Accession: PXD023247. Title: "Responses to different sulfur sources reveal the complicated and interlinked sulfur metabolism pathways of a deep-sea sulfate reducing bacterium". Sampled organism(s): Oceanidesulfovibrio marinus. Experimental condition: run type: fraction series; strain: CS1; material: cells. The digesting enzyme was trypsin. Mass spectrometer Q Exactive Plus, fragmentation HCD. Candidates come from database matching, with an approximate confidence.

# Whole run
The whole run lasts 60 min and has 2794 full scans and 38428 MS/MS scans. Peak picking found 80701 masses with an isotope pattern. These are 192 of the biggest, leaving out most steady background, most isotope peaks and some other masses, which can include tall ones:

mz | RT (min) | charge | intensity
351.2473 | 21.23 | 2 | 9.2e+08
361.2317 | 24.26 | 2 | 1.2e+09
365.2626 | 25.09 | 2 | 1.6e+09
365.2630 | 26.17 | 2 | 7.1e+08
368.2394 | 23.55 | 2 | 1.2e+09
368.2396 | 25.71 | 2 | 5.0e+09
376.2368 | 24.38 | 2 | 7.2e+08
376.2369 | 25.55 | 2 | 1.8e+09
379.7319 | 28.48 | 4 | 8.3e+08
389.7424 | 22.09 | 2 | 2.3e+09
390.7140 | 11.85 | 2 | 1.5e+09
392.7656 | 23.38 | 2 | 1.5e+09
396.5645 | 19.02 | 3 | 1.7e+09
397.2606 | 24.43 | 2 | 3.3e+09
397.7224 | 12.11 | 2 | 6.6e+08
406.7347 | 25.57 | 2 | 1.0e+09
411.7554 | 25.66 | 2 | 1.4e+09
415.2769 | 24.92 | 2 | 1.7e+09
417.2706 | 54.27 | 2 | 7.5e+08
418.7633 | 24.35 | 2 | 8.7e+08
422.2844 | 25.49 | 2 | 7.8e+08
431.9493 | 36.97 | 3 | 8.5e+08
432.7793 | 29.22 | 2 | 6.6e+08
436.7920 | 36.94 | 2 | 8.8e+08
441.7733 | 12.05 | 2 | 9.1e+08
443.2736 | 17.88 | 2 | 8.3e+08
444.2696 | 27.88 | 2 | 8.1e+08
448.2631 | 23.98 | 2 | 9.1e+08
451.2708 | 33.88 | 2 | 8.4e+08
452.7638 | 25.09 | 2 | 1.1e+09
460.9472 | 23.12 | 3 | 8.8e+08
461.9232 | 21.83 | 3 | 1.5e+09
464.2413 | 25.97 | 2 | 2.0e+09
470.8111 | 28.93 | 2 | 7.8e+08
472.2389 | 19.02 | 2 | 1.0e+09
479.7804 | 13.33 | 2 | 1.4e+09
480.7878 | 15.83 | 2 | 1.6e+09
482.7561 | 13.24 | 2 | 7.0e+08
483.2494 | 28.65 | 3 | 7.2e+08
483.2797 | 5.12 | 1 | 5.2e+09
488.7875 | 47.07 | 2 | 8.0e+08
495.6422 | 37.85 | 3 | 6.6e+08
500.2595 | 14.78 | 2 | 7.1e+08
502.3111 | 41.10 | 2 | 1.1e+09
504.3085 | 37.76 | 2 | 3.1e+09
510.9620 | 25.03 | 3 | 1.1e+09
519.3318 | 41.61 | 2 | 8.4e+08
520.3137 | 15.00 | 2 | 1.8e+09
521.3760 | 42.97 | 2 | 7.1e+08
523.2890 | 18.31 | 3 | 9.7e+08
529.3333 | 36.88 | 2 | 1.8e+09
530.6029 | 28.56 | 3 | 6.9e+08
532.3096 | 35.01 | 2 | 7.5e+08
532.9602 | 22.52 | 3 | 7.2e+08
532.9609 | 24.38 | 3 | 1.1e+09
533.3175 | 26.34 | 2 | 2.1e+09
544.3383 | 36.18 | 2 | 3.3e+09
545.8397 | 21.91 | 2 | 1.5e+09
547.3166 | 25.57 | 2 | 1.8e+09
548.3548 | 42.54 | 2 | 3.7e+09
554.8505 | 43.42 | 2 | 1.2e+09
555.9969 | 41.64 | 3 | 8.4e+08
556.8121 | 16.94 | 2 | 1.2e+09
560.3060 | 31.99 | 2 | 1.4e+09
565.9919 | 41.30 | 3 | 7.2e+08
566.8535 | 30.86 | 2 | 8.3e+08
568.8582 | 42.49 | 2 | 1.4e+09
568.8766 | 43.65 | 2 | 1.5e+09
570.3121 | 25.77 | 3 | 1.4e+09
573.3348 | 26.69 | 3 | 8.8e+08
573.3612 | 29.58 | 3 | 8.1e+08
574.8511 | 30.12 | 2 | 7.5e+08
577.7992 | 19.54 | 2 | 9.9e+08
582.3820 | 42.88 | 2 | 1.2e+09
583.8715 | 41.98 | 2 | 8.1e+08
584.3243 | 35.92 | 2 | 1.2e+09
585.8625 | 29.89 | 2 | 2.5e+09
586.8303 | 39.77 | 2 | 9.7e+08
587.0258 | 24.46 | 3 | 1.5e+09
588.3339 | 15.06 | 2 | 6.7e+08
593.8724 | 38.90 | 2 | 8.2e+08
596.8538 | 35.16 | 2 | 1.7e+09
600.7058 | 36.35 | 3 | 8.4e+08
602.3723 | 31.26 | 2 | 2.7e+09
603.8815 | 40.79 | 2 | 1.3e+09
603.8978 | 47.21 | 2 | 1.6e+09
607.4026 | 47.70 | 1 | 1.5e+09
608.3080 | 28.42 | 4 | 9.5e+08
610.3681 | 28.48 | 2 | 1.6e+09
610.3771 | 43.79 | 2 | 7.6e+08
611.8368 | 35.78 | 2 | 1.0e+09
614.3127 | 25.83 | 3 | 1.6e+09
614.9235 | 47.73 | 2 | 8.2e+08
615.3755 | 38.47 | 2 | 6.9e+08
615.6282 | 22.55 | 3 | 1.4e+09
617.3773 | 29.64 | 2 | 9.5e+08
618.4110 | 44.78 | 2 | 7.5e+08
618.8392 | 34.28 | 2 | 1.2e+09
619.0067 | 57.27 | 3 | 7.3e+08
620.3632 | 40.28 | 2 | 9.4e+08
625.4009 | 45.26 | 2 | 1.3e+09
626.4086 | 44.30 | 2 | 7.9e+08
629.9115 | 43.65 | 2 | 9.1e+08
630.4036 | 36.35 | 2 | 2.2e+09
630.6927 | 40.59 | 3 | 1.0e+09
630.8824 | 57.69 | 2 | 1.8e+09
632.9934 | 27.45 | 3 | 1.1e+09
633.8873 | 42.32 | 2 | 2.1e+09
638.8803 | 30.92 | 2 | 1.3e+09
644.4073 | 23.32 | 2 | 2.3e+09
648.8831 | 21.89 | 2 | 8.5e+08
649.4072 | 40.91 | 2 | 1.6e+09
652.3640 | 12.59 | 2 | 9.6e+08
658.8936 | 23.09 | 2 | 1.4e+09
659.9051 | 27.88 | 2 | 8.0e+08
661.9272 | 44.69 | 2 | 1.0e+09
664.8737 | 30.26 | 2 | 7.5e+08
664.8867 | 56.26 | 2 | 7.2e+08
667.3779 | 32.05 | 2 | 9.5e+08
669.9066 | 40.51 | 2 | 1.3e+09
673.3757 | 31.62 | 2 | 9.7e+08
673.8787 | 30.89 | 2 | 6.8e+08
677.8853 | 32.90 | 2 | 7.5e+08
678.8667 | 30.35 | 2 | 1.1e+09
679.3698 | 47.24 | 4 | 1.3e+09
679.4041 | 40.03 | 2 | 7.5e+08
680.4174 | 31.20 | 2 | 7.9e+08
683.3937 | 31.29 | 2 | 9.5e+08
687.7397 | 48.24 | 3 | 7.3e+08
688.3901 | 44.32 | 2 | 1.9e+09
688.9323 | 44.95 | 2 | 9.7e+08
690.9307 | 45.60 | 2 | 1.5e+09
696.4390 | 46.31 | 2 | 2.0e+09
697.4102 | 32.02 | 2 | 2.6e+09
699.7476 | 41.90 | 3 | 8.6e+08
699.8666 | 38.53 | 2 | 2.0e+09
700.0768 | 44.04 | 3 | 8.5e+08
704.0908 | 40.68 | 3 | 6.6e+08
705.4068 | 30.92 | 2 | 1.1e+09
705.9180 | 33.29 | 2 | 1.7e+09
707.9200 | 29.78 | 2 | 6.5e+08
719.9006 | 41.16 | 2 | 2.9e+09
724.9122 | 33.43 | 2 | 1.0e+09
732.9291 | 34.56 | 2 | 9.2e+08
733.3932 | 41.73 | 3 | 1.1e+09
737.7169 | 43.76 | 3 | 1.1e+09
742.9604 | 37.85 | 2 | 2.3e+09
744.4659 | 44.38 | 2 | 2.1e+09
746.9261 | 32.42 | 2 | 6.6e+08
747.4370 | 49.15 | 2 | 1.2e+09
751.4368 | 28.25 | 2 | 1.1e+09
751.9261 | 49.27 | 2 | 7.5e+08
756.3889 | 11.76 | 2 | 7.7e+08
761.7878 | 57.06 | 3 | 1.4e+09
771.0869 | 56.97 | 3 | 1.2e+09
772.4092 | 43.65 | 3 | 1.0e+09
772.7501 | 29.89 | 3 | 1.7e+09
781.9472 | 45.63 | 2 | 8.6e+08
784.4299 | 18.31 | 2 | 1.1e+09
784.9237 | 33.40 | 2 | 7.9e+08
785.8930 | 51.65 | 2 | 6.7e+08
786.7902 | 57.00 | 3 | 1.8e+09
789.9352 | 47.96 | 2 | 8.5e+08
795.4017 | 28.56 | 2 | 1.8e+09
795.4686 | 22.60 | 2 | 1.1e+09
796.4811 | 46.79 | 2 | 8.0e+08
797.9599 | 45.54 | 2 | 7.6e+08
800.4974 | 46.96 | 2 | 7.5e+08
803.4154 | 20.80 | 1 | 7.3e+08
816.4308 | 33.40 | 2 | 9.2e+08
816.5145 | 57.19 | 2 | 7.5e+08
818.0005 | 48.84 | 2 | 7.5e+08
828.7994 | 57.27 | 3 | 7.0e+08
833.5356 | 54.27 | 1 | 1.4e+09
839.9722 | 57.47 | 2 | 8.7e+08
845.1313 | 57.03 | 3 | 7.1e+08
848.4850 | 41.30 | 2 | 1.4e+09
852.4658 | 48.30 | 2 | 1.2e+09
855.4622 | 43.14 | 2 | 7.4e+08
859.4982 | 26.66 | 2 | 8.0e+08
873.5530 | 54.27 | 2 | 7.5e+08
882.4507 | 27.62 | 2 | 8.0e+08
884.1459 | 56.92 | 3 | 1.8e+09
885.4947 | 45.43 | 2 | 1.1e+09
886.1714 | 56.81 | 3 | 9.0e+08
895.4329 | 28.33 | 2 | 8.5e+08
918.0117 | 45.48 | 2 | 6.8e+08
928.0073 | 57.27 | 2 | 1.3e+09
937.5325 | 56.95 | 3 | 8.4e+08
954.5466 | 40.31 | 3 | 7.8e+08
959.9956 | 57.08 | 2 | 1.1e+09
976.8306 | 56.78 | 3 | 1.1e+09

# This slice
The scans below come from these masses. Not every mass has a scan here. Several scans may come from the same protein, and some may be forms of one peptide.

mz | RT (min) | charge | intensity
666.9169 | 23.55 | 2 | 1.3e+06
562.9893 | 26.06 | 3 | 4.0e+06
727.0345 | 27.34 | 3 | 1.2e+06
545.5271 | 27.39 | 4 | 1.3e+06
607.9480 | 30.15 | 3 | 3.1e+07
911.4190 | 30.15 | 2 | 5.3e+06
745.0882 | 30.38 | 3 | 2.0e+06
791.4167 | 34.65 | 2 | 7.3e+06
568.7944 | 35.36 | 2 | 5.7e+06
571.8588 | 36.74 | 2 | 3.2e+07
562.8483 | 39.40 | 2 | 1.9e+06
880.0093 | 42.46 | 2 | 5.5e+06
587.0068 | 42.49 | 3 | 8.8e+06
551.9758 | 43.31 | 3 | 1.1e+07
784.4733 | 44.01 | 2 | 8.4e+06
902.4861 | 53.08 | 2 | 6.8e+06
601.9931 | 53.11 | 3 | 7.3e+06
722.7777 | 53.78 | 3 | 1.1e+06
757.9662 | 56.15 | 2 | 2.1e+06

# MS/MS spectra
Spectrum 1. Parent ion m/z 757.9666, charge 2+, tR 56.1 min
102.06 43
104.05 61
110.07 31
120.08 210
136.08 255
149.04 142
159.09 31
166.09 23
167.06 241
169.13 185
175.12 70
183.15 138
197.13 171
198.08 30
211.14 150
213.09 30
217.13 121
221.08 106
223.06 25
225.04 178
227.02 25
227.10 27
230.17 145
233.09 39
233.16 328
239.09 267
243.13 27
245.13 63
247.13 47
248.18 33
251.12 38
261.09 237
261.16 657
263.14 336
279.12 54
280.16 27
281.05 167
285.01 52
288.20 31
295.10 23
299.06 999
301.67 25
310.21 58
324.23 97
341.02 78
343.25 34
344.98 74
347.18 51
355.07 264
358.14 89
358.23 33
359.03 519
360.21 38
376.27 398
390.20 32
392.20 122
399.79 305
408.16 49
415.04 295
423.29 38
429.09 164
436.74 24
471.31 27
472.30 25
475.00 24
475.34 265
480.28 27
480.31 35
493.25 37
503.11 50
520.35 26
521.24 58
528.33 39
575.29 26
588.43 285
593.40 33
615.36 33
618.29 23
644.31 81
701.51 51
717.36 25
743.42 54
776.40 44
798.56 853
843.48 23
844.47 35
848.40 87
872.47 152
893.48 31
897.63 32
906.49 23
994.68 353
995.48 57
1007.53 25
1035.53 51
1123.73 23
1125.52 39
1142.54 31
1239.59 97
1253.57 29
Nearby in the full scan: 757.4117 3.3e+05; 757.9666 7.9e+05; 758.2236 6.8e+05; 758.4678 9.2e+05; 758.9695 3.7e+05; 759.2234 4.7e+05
Fragment ions: 102.06 -> immonium E | 104.05 -> immonium M | 120.08 -> immonium F | 230.17 -> tag ion | 233.16 -> a(2) | 261.16 -> b(2) | 310.21 -> int VPI | 324.23 -> int PIL | 358.14 -> int MEP | 376.27 -> y(1) | 392.20 -> b(3) | 399.79 -> y(5)(2+) | 408.16 -> int FME | 423.29 -> int VPIL | 475.34 -> y(2) | 493.25 -> a(4) | 520.35 -> int PVPIL | 521.24 -> b(4) | 588.43 -> y(3) | 618.29 -> b(5) | 701.51 -> y(4) | 717.36 -> b(6) | 798.56 -> y(5) | 897.63 -> y(6) | 994.68 -> y(7) | 1123.73 -> y(8)
Match: LFMEPVPILVK(tmt)
Certainty: 0.99
Source protein: Menaquinol oxidoreductase (DQK91_17335, A0A6P1ZDW8)

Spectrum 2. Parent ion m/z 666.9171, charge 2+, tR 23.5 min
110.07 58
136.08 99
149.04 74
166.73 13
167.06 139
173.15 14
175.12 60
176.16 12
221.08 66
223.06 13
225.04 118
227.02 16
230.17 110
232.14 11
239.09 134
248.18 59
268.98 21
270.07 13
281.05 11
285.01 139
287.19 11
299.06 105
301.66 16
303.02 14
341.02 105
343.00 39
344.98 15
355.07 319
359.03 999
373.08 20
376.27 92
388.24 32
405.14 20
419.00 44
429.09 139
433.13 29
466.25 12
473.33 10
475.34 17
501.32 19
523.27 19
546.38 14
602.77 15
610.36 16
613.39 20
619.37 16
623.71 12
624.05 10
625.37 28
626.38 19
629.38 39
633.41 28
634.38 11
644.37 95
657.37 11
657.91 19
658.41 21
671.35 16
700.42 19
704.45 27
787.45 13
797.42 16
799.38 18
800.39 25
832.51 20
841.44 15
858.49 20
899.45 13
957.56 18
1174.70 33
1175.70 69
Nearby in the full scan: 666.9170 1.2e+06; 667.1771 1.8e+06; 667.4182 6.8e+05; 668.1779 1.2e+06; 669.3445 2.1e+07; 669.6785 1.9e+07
Fragment ions: 230.17 -> tag ion | 287.19 -> b(1) | 376.27 -> y(1) | 388.24 -> b(2) | 473.33 -> a(3) | 475.34 -> y(2) | 501.32 -> b(3) | 546.38 -> y(3) | 657.91 -> precursor-H2O(2+) | 658.41 -> precursor-NH3(2+) | 787.45 -> b(6) | 832.51 -> y(6) | 858.49 -> b(7) | 957.56 -> b(8)
Match: (tmt)-GTLGTQAVK(tmt)
Certainty: 0.70
Competing matches: none of these (0.30)
Source protein: CoA-disulfide reductase (E8L03_02275, A0ABX6NE03), if the peptide is right

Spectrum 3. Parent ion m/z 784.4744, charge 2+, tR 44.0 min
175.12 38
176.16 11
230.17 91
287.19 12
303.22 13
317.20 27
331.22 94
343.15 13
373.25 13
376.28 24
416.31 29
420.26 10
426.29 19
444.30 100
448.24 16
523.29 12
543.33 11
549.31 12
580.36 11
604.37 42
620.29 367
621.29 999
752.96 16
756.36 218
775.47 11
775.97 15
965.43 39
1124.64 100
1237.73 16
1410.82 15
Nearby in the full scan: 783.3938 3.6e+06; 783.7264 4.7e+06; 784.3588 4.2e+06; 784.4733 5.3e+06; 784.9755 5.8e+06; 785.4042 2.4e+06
Fragment ions: 175.12 -> y(1) | 230.17 -> tag ion | 331.22 -> y(2) | 775.47 -> precursor-H2O(2+) | 775.97 -> precursor-NH3(2+) | 1237.73 -> b(11)
Match: (tmt)-LAVSPAAVELGRR
Certainty: 0.25
Competing matches: none of these (0.75)
Source protein: Phage Mu protein F like protein (E8L03_07975, A0ABX6NE38), if the peptide is right

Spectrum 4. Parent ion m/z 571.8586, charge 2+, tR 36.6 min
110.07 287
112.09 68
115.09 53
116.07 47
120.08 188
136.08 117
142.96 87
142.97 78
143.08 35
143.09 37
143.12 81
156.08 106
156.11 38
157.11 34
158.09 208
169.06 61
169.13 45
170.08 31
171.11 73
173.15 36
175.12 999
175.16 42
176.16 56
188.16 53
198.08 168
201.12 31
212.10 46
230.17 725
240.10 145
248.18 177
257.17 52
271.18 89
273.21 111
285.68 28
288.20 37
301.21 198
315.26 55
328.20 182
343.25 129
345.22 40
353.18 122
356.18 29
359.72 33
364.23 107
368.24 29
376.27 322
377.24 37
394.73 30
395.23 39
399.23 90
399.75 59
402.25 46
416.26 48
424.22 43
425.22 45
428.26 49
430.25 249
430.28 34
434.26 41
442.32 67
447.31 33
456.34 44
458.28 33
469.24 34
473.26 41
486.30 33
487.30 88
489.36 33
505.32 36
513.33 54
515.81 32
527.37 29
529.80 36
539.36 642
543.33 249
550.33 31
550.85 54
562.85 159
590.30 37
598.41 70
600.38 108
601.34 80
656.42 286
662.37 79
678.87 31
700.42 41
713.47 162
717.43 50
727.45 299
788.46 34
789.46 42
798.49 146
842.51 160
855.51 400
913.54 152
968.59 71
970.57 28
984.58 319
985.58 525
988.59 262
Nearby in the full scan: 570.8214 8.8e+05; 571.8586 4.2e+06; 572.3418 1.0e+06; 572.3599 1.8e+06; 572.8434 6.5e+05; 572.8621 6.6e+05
Fragment ions: 112.09 -> immonium R-NH3 | 157.11 -> y(1)-H2O | 158.09 -> y(1)-NH3 | 175.12 -> y(1) | 230.17 -> tag ion | 271.18 -> y(2)-NH3 | 273.21 -> a(1) | 288.20 -> y(2) | 301.21 -> b(1) | 328.20 -> y(3)-NH3 | 345.22 -> y(3) | 399.23 -> y(4)-NH3 | 402.25 -> a(2) | 416.26 -> y(4) | 430.25 -> b(2) | 487.30 -> y(5) | 543.33 -> b(3) | 562.85 -> precursor-H2O(2+) | 600.38 -> y(6) | 656.42 -> b(4) | 713.47 -> y(7) | 727.45 -> b(5) | 798.49 -> b(6) | 842.51 -> y(8) | 855.51 -> b(7) | 968.59 -> b(8)
Match: (tmt)-AELLAAGIR
Certainty: 0.99
Source protein: CoA-disulfide reductase (E8L03_02275, A0ABX6NE03)

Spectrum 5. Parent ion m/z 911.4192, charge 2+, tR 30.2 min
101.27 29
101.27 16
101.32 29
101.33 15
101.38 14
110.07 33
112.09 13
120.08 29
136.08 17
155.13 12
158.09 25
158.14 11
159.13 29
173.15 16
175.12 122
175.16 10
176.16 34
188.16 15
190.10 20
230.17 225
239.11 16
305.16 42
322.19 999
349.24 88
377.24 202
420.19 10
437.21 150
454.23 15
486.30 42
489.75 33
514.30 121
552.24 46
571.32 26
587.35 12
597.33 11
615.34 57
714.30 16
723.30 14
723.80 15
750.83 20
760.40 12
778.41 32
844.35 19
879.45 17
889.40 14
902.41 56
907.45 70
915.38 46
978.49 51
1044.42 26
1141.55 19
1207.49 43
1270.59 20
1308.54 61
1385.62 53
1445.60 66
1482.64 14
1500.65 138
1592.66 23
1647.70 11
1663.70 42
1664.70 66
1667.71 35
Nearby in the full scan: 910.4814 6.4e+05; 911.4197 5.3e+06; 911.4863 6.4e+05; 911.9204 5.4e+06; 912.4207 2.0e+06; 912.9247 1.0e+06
Fragment ions: 110.07 -> immonium H | 112.09 -> immonium R-NH3 | 120.08 -> immonium F | 136.08 -> immonium Y | 158.09 -> y(1)-NH3 | 175.12 -> y(1) | 230.17 -> tag ion | 239.11 -> int HT | 305.16 -> y(2)-NH3 | 322.19 -> y(2) | 349.24 -> a(1) | 377.24 -> b(1) | 420.19 -> y(3)-NH3 | 437.21 -> y(3) | 486.30 -> a(2) | 489.75 -> b(6)(2+) | 514.30 -> b(2) | 552.24 -> y(4) | 587.35 -> a(3) | 597.33 -> b(3)-H2O | 615.34 -> b(3) | 714.30 -> y(11)-H2O(2+) | 723.30 -> y(11)(2+) | 723.80 -> y(11)(2+) isotope | 750.83 -> b(10)(2+) | 760.40 -> b(4)-H2O | 778.41 -> b(4) | 844.35 -> y(6) | 879.45 -> a(5) | 902.41 -> precursor-H2O(2+) | 907.45 -> b(5) | 915.38 -> y(7) | 978.49 -> b(6) | 1044.42 -> y(8) | 1141.55 -> b(7) | 1207.49 -> y(9) | 1270.59 -> b(8) | 1308.54 -> y(10) | 1385.62 -> b(9) | 1445.60 -> y(11) | 1482.64 -> b(10)-H2O | 1500.65 -> b(10)
Match: (tmt)-FHTYEAYEDDFR
Certainty: 0.99
Source protein: Menaquinol oxidoreductase (DQK91_17335, A0A6P1ZDW8)

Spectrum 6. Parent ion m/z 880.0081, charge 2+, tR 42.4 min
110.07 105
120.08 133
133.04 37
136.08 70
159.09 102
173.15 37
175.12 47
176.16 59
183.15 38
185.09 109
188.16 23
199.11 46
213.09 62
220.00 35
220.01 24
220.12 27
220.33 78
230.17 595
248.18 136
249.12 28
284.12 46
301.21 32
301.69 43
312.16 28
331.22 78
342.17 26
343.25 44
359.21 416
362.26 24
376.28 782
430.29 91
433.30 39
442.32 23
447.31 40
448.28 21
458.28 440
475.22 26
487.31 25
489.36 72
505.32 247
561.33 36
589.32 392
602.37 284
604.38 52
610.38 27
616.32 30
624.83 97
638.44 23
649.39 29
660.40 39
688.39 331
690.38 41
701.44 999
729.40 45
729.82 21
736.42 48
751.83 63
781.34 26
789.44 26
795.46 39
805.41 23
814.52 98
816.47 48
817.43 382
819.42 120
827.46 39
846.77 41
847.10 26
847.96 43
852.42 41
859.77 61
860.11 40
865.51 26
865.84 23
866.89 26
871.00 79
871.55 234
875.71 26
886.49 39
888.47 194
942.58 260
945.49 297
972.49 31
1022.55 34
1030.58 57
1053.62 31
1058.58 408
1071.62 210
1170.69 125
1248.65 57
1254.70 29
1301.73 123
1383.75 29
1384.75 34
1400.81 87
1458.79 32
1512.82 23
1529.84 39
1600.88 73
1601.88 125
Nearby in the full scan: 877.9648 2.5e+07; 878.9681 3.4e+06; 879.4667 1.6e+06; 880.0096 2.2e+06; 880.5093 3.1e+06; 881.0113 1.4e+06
Fragment ions: 230.17 -> tag ion | 331.22 -> a(1) | 359.21 -> b(1) | 376.28 -> y(1) | 430.29 -> a(2) | 458.28 -> b(2) | 487.31 -> y(2)-H2O | 505.32 -> y(2) | 561.33 -> a(3) | 589.32 -> b(3) | 604.38 -> y(3) | 660.40 -> a(4) | 688.39 -> b(4) | 701.44 -> y(4) | 789.44 -> a(5) | 814.52 -> y(5) | 817.43 -> b(5) | 871.00 -> precursor-H2O(2+) | 871.55 -> y(6) | 888.47 -> b(6) | 942.58 -> y(7) | 945.49 -> b(7) | 1030.58 -> a(8) | 1053.62 -> y(8)-H2O | 1058.58 -> b(8) | 1071.62 -> y(8) | 1170.69 -> y(9) | 1254.70 -> b(10) | 1301.73 -> y(10) | 1383.75 -> b(11) | 1384.75 -> b(11) isotope | 1400.81 -> y(11)
Match: (tmt)-EVMVEAGLPVEK(tmt)
Certainty: 0.99
Source protein: Menaquinol oxidoreductase (DQK91_17335, A0A6P1ZDW8)

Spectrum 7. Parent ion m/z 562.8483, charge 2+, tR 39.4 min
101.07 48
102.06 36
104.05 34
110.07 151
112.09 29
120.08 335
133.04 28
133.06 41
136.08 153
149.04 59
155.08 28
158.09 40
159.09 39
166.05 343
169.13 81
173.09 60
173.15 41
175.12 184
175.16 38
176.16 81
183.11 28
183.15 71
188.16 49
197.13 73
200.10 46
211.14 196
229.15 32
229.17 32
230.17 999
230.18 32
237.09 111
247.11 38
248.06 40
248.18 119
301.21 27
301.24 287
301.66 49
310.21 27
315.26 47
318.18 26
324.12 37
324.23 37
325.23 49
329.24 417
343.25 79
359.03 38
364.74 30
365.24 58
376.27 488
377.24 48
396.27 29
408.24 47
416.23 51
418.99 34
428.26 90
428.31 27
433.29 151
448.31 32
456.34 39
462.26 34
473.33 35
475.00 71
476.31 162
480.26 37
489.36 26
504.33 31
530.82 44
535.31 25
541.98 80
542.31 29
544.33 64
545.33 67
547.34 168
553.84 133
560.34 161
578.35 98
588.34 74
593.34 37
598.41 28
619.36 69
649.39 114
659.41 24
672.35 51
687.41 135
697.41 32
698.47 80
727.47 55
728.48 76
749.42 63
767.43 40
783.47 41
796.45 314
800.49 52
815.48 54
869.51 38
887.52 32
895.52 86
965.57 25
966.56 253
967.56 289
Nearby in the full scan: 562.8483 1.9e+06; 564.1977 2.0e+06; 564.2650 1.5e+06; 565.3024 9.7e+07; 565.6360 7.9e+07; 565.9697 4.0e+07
Fragment ions: no ion series assigned
Match: not identified

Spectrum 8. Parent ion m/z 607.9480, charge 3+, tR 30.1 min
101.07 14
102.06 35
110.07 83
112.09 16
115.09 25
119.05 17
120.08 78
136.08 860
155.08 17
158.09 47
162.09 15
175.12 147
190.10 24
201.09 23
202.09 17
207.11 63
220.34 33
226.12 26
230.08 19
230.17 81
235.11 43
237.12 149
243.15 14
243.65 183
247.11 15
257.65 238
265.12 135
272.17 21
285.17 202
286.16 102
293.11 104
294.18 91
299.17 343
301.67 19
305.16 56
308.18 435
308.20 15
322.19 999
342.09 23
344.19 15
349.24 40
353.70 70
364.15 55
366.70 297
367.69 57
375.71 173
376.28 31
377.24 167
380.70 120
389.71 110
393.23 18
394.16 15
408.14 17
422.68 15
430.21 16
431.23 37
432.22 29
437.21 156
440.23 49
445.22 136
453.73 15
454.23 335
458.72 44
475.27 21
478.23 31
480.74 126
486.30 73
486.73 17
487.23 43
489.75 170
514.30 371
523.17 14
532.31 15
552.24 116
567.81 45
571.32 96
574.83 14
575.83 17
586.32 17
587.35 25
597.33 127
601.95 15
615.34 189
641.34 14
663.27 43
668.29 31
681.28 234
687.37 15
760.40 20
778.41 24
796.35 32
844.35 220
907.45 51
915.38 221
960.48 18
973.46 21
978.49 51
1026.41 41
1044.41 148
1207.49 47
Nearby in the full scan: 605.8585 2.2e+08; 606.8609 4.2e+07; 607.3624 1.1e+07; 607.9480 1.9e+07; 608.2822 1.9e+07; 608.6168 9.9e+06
Same neutral mass as scan 5, in a different charge state and at about the same time. Recurring here: that scan's b(6)(2+), y(1), y(2), y(3), y(4), y(6), y(7) and y(9).
Fragment ions: 102.06 -> immonium E | 110.07 -> immonium H | 112.09 -> immonium R-NH3 | 120.08 -> immonium F | 136.08 -> immonium Y | 158.09 -> y(1)-NH3 | 175.12 -> y(1) | 201.09 -> int EA | 207.11 -> int AY-CO | 230.17 -> tag ion | 235.11 -> int AY | 237.12 -> int TY-CO | 247.11 -> int TY-H2O | 257.65 -> b(2)(2+) | 265.12 -> int TY | 293.11 -> int YE | 299.17 -> b(3)-H2O(2+) | 305.16 -> y(2)-NH3 | 308.18 -> b(3)(2+) | 322.19 -> y(2) | 349.24 -> a(1) | 364.15 -> int YEA | 377.24 -> b(1) | 380.70 -> b(4)-H2O(2+) | 389.71 -> b(4)(2+) | 394.16 -> int TYE | 408.14 -> int YED | 422.68 -> y(6)(2+) | 437.21 -> y(3) | 445.22 -> b(5)-H2O(2+) | 454.23 -> b(5)(2+) | 480.74 -> b(6)-H2O(2+) | 486.30 -> a(2) | 489.75 -> b(6)(2+) | 514.30 -> b(2) | 523.17 -> int YEDD | 552.24 -> y(4) | 587.35 -> a(3) | 597.33 -> b(3)-H2O | 601.95 -> precursor-H2O(3+) | 615.34 -> b(3) | 663.27 -> y(5)-H2O | 681.28 -> y(5) | 760.40 -> b(4)-H2O | 778.41 -> b(4) | 844.35 -> y(6) | 907.45 -> b(5) | 915.38 -> y(7) | 960.48 -> b(6)-H2O | 978.49 -> b(6) | 1026.41 -> y(8)-H2O | 1207.49 -> y(9)
Match: (tmt)-FHTYEAYEDDFR
Certainty: 0.99
Source protein: Menaquinol oxidoreductase (DQK91_17335, A0A6P1ZDW8)

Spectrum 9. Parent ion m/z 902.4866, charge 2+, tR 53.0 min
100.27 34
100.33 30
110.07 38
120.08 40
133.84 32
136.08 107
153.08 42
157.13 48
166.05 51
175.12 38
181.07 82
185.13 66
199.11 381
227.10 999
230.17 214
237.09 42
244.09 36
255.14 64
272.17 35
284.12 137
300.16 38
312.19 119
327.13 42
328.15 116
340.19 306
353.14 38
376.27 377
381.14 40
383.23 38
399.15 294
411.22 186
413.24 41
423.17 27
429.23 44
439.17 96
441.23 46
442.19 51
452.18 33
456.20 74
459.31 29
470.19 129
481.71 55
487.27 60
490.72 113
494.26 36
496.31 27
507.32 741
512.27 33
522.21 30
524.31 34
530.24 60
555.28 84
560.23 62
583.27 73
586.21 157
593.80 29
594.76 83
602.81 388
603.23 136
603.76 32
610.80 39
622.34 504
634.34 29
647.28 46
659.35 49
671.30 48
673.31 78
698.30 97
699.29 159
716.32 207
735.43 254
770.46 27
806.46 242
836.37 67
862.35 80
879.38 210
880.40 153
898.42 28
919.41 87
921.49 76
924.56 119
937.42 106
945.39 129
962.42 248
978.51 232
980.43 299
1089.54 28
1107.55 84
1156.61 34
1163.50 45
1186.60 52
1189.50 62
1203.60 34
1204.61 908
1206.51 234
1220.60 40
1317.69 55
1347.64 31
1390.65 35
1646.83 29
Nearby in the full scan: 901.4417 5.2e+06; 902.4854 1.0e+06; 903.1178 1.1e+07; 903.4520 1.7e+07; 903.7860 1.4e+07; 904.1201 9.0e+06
Fragment ions: 120.08 -> immonium F | 175.12 -> y(1) | 230.17 -> tag ion | 255.14 -> y(2)-NH3 | 272.17 -> y(2) | 487.27 -> b(3) | 634.34 -> b(4) | 659.35 -> y(12)(2+) | 880.40 -> b(6) | 919.41 -> b(7)-H2O | 924.56 -> y(9) | 937.42 -> b(7) | 1317.69 -> y(12)
Match: (tmt)-GAEFMDGILQIGAPR
Certainty: 0.90
Source protein: Menaquinol oxidoreductase (DQK91_17335, A0A6P1ZDW8)

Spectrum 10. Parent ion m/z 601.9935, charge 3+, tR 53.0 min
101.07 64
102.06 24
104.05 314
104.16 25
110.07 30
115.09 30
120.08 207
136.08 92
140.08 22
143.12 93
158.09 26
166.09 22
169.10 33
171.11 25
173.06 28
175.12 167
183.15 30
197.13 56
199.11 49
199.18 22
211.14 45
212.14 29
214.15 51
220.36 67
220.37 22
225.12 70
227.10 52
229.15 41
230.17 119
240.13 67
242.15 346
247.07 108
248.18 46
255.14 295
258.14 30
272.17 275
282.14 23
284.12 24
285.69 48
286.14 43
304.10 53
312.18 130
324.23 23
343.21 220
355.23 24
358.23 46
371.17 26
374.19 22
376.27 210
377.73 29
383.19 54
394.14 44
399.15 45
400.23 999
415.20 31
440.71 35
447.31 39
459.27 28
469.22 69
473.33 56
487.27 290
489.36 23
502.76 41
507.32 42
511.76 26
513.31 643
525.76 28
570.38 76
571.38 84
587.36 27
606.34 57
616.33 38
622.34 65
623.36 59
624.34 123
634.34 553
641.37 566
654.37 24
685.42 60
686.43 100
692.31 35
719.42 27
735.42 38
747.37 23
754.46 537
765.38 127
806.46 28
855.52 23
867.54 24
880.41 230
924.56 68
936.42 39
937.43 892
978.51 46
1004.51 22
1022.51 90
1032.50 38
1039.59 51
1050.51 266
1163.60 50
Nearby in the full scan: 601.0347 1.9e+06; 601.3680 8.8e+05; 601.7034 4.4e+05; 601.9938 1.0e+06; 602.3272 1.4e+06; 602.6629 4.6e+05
The same neutral mass as scan 9, at another charge and at about the same time. Shared peaks include scan 9's b(3), b(4), b(6), b(7), y(1), y(2) and y(9).
Fragment ions: 101.07 -> immonium Q | 102.06 -> immonium E | 104.05 -> immonium M | 120.08 -> immonium F | 143.12 -> int GI-CO | 158.09 -> y(1)-NH3 | 169.10 -> int AP | 171.11 -> int GI | 173.06 -> int DG | 175.12 -> y(1) | 214.15 -> int LQ-CO | 230.17 -> tag ion | 242.15 -> int LQ | 247.07 -> int MD | 255.14 -> y(2)-NH3 | 272.17 -> y(2) | 286.14 -> int DGI | 304.10 -> int MDG | 343.21 -> y(3) | 355.23 -> int ILQ | 358.23 -> b(2) | 377.73 -> y(7)(2+) | 394.14 -> int FMD | 400.23 -> y(4) | 459.27 -> a(3) | 487.27 -> b(3) | 513.31 -> y(5) | 606.34 -> a(4) | 616.33 -> b(4)-H2O | 624.34 -> y(6)-NH3 | 634.34 -> b(4) | 641.37 -> y(6) | 747.37 -> b(5)-H2O | 754.46 -> y(7) | 765.38 -> b(5) | 867.54 -> y(8) | 880.41 -> b(6) | 924.56 -> y(9) | 937.43 -> b(7) | 1022.51 -> a(8) | 1032.50 -> b(8)-H2O | 1039.59 -> y(10) | 1050.51 -> b(8) | 1163.60 -> b(9)
Match: (tmt)-GAEFMDGILQIGAPR
Certainty: 0.99
Source protein: Menaquinol oxidoreductase (DQK91_17335, A0A6P1ZDW8)

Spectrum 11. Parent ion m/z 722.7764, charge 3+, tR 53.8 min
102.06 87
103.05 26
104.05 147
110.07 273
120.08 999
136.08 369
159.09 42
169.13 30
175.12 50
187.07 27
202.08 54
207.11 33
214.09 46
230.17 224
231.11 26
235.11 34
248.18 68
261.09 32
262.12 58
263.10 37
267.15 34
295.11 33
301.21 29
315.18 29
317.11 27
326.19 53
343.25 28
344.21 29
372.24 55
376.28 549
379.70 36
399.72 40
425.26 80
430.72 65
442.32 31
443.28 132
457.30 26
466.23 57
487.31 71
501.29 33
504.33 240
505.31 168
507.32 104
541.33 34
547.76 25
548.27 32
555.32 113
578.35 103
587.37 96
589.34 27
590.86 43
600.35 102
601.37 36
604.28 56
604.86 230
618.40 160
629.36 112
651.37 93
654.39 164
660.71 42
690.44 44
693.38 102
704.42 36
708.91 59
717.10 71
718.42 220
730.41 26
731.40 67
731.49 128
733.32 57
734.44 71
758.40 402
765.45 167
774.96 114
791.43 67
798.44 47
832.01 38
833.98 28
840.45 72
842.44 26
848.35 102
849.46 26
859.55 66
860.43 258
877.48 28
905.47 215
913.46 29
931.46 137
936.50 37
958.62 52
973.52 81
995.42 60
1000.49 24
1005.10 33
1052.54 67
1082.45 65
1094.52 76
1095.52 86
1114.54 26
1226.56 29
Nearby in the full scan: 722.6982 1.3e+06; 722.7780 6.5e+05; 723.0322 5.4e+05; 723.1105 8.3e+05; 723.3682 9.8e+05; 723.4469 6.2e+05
Fragment ions: no ion series assigned
Match: no reliable match
Seems to contain ions of: (tmt)-LSDEADAYMVFDAMK(tmt), 3+, precursor 722.03. Ions: 376.28 -> y(1) | 507.32 -> y(2) | 578.35 -> y(3) | 693.38 -> y(4) | 840.45 -> y(5) | 931.46 -> b(7) | 1094.52 -> b(8)

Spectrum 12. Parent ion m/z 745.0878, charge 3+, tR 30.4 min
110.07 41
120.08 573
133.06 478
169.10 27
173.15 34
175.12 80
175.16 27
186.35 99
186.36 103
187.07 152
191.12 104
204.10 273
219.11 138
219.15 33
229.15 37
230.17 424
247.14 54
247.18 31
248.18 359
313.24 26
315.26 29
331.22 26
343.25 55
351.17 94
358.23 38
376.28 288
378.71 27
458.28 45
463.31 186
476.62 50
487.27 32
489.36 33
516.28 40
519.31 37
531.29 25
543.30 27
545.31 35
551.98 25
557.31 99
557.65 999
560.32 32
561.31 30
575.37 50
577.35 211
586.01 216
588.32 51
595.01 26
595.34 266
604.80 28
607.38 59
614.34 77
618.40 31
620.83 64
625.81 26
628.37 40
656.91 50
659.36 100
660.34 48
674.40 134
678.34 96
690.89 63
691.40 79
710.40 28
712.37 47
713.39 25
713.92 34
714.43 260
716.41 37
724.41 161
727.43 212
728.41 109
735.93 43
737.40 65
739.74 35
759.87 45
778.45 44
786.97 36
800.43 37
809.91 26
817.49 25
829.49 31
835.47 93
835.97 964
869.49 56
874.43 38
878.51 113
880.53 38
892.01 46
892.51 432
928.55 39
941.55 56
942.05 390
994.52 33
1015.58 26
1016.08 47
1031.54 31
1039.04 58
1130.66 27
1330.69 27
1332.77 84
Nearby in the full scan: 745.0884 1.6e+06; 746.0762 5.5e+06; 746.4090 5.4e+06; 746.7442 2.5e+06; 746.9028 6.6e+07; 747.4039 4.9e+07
Fragment ions: no ion series assigned
Match: no confident match

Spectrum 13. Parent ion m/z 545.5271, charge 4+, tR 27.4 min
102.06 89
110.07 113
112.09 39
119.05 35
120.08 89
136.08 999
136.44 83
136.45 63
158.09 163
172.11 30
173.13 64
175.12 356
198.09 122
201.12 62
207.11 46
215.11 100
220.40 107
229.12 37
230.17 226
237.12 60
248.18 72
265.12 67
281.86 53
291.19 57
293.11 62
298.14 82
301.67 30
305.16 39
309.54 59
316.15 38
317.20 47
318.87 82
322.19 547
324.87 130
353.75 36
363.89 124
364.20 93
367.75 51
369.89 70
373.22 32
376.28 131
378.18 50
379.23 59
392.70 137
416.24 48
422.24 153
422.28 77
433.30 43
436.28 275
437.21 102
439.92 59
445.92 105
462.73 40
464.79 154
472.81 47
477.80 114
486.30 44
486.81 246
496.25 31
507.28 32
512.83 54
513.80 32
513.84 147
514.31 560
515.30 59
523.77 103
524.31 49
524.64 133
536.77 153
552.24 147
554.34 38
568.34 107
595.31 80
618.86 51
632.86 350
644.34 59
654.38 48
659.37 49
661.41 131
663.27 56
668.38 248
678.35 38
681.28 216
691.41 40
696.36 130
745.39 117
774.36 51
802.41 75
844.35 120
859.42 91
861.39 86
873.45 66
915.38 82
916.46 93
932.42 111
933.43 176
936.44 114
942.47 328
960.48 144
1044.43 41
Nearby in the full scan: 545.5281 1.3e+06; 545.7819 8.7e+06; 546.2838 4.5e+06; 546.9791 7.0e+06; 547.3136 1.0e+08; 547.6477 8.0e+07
Compared with scan 5, this peptide measures about 357.26 Da heavier. Shared peaks include scan 5's y(1), y(2), y(3), y(4), y(6), y(7) and y(8). Moved by the same mass, divided by the ion's charge: scan 5's b(6)(2+) to 668.38 (b(7)(2+) here).
Fragment ions: 102.06 -> immonium E | 110.07 -> immonium H | 112.09 -> immonium R-NH3 | 120.08 -> immonium F | 136.08 -> immonium Y | 158.09 -> y(1)-NH3 | 175.12 -> y(1) | 230.17 -> tag ion | 237.12 -> int TY-CO | 265.12 -> int TY | 291.19 -> b(3)(3+) | 293.11 -> int YE | 305.16 -> y(2)-NH3 | 322.19 -> y(2) | 324.87 -> b(4)(3+) | 367.75 -> b(2)(2+) | 379.23 -> b(5)(3+) | 422.24 -> b(6)(3+) | 436.28 -> b(3)(2+) | 437.21 -> y(3) | 445.92 -> b(7)(3+) | 477.80 -> b(4)-H2O(2+) | 486.81 -> b(4)(2+) | 552.24 -> y(4) | 568.34 -> b(5)(2+) | 632.86 -> b(6)(2+) | 659.37 -> b(7)-H2O(2+) | 663.27 -> y(5)-H2O | 668.38 -> b(7)(2+) | 681.28 -> y(5) | 844.35 -> y(6) | 915.38 -> y(7) | 1044.43 -> y(8)
Match: (tmt)-K(tmt)FHTYEAYEDDFR
Certainty: 0.99
Source protein: Menaquinol oxidoreductase (DQK91_17335, A0A6P1ZDW8)
Further peaks fit a co-eluting peptide: (tmt)-SMFTYGR, 2+, precursor 545.78. Ions: 496.25 -> y(4) | 595.31 -> b(3) | 696.36 -> b(4) | 774.36 -> y(6) | 859.42 -> b(5)

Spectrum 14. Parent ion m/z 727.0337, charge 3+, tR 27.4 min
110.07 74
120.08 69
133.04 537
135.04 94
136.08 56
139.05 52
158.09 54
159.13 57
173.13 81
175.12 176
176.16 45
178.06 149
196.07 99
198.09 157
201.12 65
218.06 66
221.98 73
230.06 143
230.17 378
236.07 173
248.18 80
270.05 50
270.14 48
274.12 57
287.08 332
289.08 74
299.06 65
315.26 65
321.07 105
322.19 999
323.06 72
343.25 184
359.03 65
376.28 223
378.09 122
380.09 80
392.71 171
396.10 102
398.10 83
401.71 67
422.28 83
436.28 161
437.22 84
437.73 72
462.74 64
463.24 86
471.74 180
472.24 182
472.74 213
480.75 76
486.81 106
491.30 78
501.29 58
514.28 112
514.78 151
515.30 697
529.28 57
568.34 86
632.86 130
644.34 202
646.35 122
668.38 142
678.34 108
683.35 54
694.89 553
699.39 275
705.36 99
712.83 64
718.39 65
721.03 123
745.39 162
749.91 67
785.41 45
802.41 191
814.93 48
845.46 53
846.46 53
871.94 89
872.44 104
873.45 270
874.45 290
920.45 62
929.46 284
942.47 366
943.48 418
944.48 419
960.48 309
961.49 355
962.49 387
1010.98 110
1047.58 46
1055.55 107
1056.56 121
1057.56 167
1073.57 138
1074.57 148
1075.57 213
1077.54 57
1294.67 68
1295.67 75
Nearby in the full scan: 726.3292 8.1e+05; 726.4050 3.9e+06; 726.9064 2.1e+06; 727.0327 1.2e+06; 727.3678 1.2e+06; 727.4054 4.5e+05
Same neutral mass as scan 13, in a different charge state and at about the same time. Shared peaks include that scan's b(3)(2+), b(4)(2+), b(5)(2+), b(6)(2+), b(7)(2+), y(1), y(2) and y(3).
Fragment ions: 110.07 -> immonium H | 120.08 -> immonium F | 136.08 -> immonium Y | 158.09 -> y(1)-NH3 | 175.12 -> y(1) | 230.17 -> tag ion | 322.19 -> y(2) | 436.28 -> b(3)(2+) | 437.22 -> y(3) | 486.81 -> b(4)(2+) | 568.34 -> b(5)(2+) | 632.86 -> b(6)(2+) | 668.38 -> b(7)(2+) | 721.03 -> precursor-H2O(3+) | 749.91 -> b(8)(2+) | 871.94 -> b(10)(2+) | 872.44 -> b(10)(2+) isotope | 920.45 -> b(11)-H2O(2+) | 929.46 -> b(11)(2+)
Match: (tmt)-K(tmt)FHTYEAYEDDFR
Certainty: 0.99
Source protein: Menaquinol oxidoreductase (DQK91_17335, A0A6P1ZDW8)

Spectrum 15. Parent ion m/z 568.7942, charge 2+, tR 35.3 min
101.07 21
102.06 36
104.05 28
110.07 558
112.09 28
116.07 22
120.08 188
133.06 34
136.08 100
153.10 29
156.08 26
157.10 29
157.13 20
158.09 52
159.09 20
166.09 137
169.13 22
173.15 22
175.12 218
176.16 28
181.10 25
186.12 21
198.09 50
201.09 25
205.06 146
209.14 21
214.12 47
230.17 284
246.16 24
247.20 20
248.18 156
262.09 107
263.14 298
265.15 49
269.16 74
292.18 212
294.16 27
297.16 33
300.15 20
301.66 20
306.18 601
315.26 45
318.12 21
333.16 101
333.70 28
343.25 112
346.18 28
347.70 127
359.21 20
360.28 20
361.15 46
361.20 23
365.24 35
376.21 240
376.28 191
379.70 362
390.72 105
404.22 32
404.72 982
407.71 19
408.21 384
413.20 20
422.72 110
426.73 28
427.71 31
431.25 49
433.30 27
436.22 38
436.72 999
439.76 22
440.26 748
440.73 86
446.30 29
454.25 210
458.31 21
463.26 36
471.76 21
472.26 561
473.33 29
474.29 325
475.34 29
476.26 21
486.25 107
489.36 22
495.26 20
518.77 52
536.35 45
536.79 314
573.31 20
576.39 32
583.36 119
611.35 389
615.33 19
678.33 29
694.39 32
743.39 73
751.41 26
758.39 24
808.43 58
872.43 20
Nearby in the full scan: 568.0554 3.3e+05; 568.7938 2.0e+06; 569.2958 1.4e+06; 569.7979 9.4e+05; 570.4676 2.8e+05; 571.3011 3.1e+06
Fragment ions: 104.05 -> immonium M | 110.07 -> immonium H | 120.08 -> immonium F | 166.09 -> y(1) | 214.12 -> int GGV | 230.17 -> tag ion | 262.09 -> int M(ox)GG | 265.15 -> y(2) | 315.26 -> a(1) | 343.25 -> b(1) | 361.15 -> int M(ox)GGV | 379.70 -> b(4)(2+) | 408.21 -> b(5)(2+) | 427.71 -> b(6)-H2O(2+) | 436.72 -> b(6)(2+) | 446.30 -> a(2) | 474.29 -> b(2) | 486.25 -> b(7)(2+) | 536.79 -> precursor-CH4SO(2+) | 583.36 -> a(3) | 611.35 -> b(3) | 694.39 -> b(4)-CH4SO | 751.41 -> b(5)-CH4SO | 758.39 -> b(4) | 808.43 -> b(6)-CH4SO | 872.43 -> b(6)
Match: (tmt)-LMHM(ox)GGVF
Certainty: 0.99
Source protein: Menaquinol oxidoreductase (DQK91_17335, A0A6P1ZDW8)

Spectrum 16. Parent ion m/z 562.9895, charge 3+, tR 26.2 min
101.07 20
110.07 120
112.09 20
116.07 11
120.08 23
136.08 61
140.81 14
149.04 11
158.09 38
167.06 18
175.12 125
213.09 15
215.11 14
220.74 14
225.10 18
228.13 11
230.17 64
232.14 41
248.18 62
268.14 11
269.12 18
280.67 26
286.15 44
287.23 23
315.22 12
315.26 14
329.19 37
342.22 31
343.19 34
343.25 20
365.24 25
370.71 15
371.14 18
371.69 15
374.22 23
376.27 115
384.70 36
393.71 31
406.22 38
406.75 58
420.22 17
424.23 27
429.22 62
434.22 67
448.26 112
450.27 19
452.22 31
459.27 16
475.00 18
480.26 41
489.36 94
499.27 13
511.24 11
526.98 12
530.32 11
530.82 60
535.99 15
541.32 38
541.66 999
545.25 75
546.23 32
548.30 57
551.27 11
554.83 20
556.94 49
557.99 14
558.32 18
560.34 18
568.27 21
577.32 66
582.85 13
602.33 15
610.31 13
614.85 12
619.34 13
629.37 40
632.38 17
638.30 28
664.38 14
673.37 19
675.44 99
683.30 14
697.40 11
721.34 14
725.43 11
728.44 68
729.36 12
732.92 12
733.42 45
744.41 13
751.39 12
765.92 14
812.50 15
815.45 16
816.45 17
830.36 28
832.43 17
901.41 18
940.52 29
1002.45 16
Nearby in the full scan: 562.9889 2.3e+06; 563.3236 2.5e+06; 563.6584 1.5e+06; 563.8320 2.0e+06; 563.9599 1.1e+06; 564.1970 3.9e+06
Fragment ions: 101.07 -> immonium Q | 112.09 -> immonium R-NH3 | 158.09 -> y(1)-NH3 | 175.12 -> y(1) | 215.11 -> y(2)-NH3 | 230.17 -> tag ion | 232.14 -> y(2) | 315.26 -> a(1) | 343.25 -> b(1) | 374.22 -> b(4)(2+) | 459.27 -> y(4) | 480.26 -> b(6)(2+) | 541.66 -> precursor-CH4SO(3+) | 614.85 -> b(9)(2+) | 629.37 -> y(6) | 664.38 -> b(10)(2+) | 728.44 -> y(7) | 940.52 -> y(9)
Match: (tmt)-ITM(ox)RPDVGLVQGR
Certainty: 0.90
Source protein: Uncharacterized protein (E8L03_16080, A0ABX6NID8)
Further peaks fit a co-eluting peptide: (tmt)-NFGHTAFDEYTR, 3+, precursor 562.94. Ions: 548.30 -> b(3) | 568.27 -> y(4) | 683.30 -> y(5) | 830.36 -> y(6) | 901.41 -> y(7) | 1002.45 -> y(8)

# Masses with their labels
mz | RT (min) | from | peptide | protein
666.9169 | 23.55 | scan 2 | (tmt)-GTLGTQAVK(tmt) (uncertain) | CoA-disulfide reductase (A0ABX6NE03), if the peptide is right
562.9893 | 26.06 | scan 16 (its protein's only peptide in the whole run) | (tmt)-ITM(ox)RPDVGLVQGR | Uncharacterized protein (A0ABX6NID8) (rests on one peptide)
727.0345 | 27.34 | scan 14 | (tmt)-K(tmt)FHTYEAYEDDFR | Menaquinol oxidoreductase (A0A6P1ZDW8)
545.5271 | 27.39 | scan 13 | (tmt)-K(tmt)FHTYEAYEDDFR | Menaquinol oxidoreductase (A0A6P1ZDW8)
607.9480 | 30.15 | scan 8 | (tmt)-FHTYEAYEDDFR | Menaquinol oxidoreductase (A0A6P1ZDW8)
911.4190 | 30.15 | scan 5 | (tmt)-FHTYEAYEDDFR | Menaquinol oxidoreductase (A0A6P1ZDW8)
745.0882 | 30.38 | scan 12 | unknown | -
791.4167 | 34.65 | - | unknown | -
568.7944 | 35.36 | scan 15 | (tmt)-LMHM(ox)GGVF | Menaquinol oxidoreductase (A0A6P1ZDW8)
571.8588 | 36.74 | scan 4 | (tmt)-AELLAAGIR | CoA-disulfide reductase (A0ABX6NE03)
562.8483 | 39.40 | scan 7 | unknown | -
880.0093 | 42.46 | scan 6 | (tmt)-EVMVEAGLPVEK(tmt) | Menaquinol oxidoreductase (A0A6P1ZDW8)
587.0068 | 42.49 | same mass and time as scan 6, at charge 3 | (tmt)-EVMVEAGLPVEK(tmt) | Menaquinol oxidoreductase (A0A6P1ZDW8)
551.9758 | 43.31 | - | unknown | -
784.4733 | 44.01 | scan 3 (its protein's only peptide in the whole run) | (tmt)-LAVSPAAVELGRR (only a guess) | Phage Mu protein F like protein (A0ABX6NE38), if the peptide is right (rests on one peptide)
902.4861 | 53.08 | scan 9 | (tmt)-GAEFMDGILQIGAPR | Menaquinol oxidoreductase (A0A6P1ZDW8)
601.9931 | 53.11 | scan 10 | (tmt)-GAEFMDGILQIGAPR | Menaquinol oxidoreductase (A0A6P1ZDW8)
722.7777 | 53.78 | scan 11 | unknown | -
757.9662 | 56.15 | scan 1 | LFMEPVPILVK(tmt) | Menaquinol oxidoreductase (A0A6P1ZDW8)

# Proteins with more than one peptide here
- Scans 1, 5, 6, 8, 9, 10, 13, 14 and 15: 6 peptides of Menaquinol oxidoreductase (DQK91_17335, A0A6P1ZDW8). These scans cover residues 148-173, 275-282 and 307-331 of its 344 residues.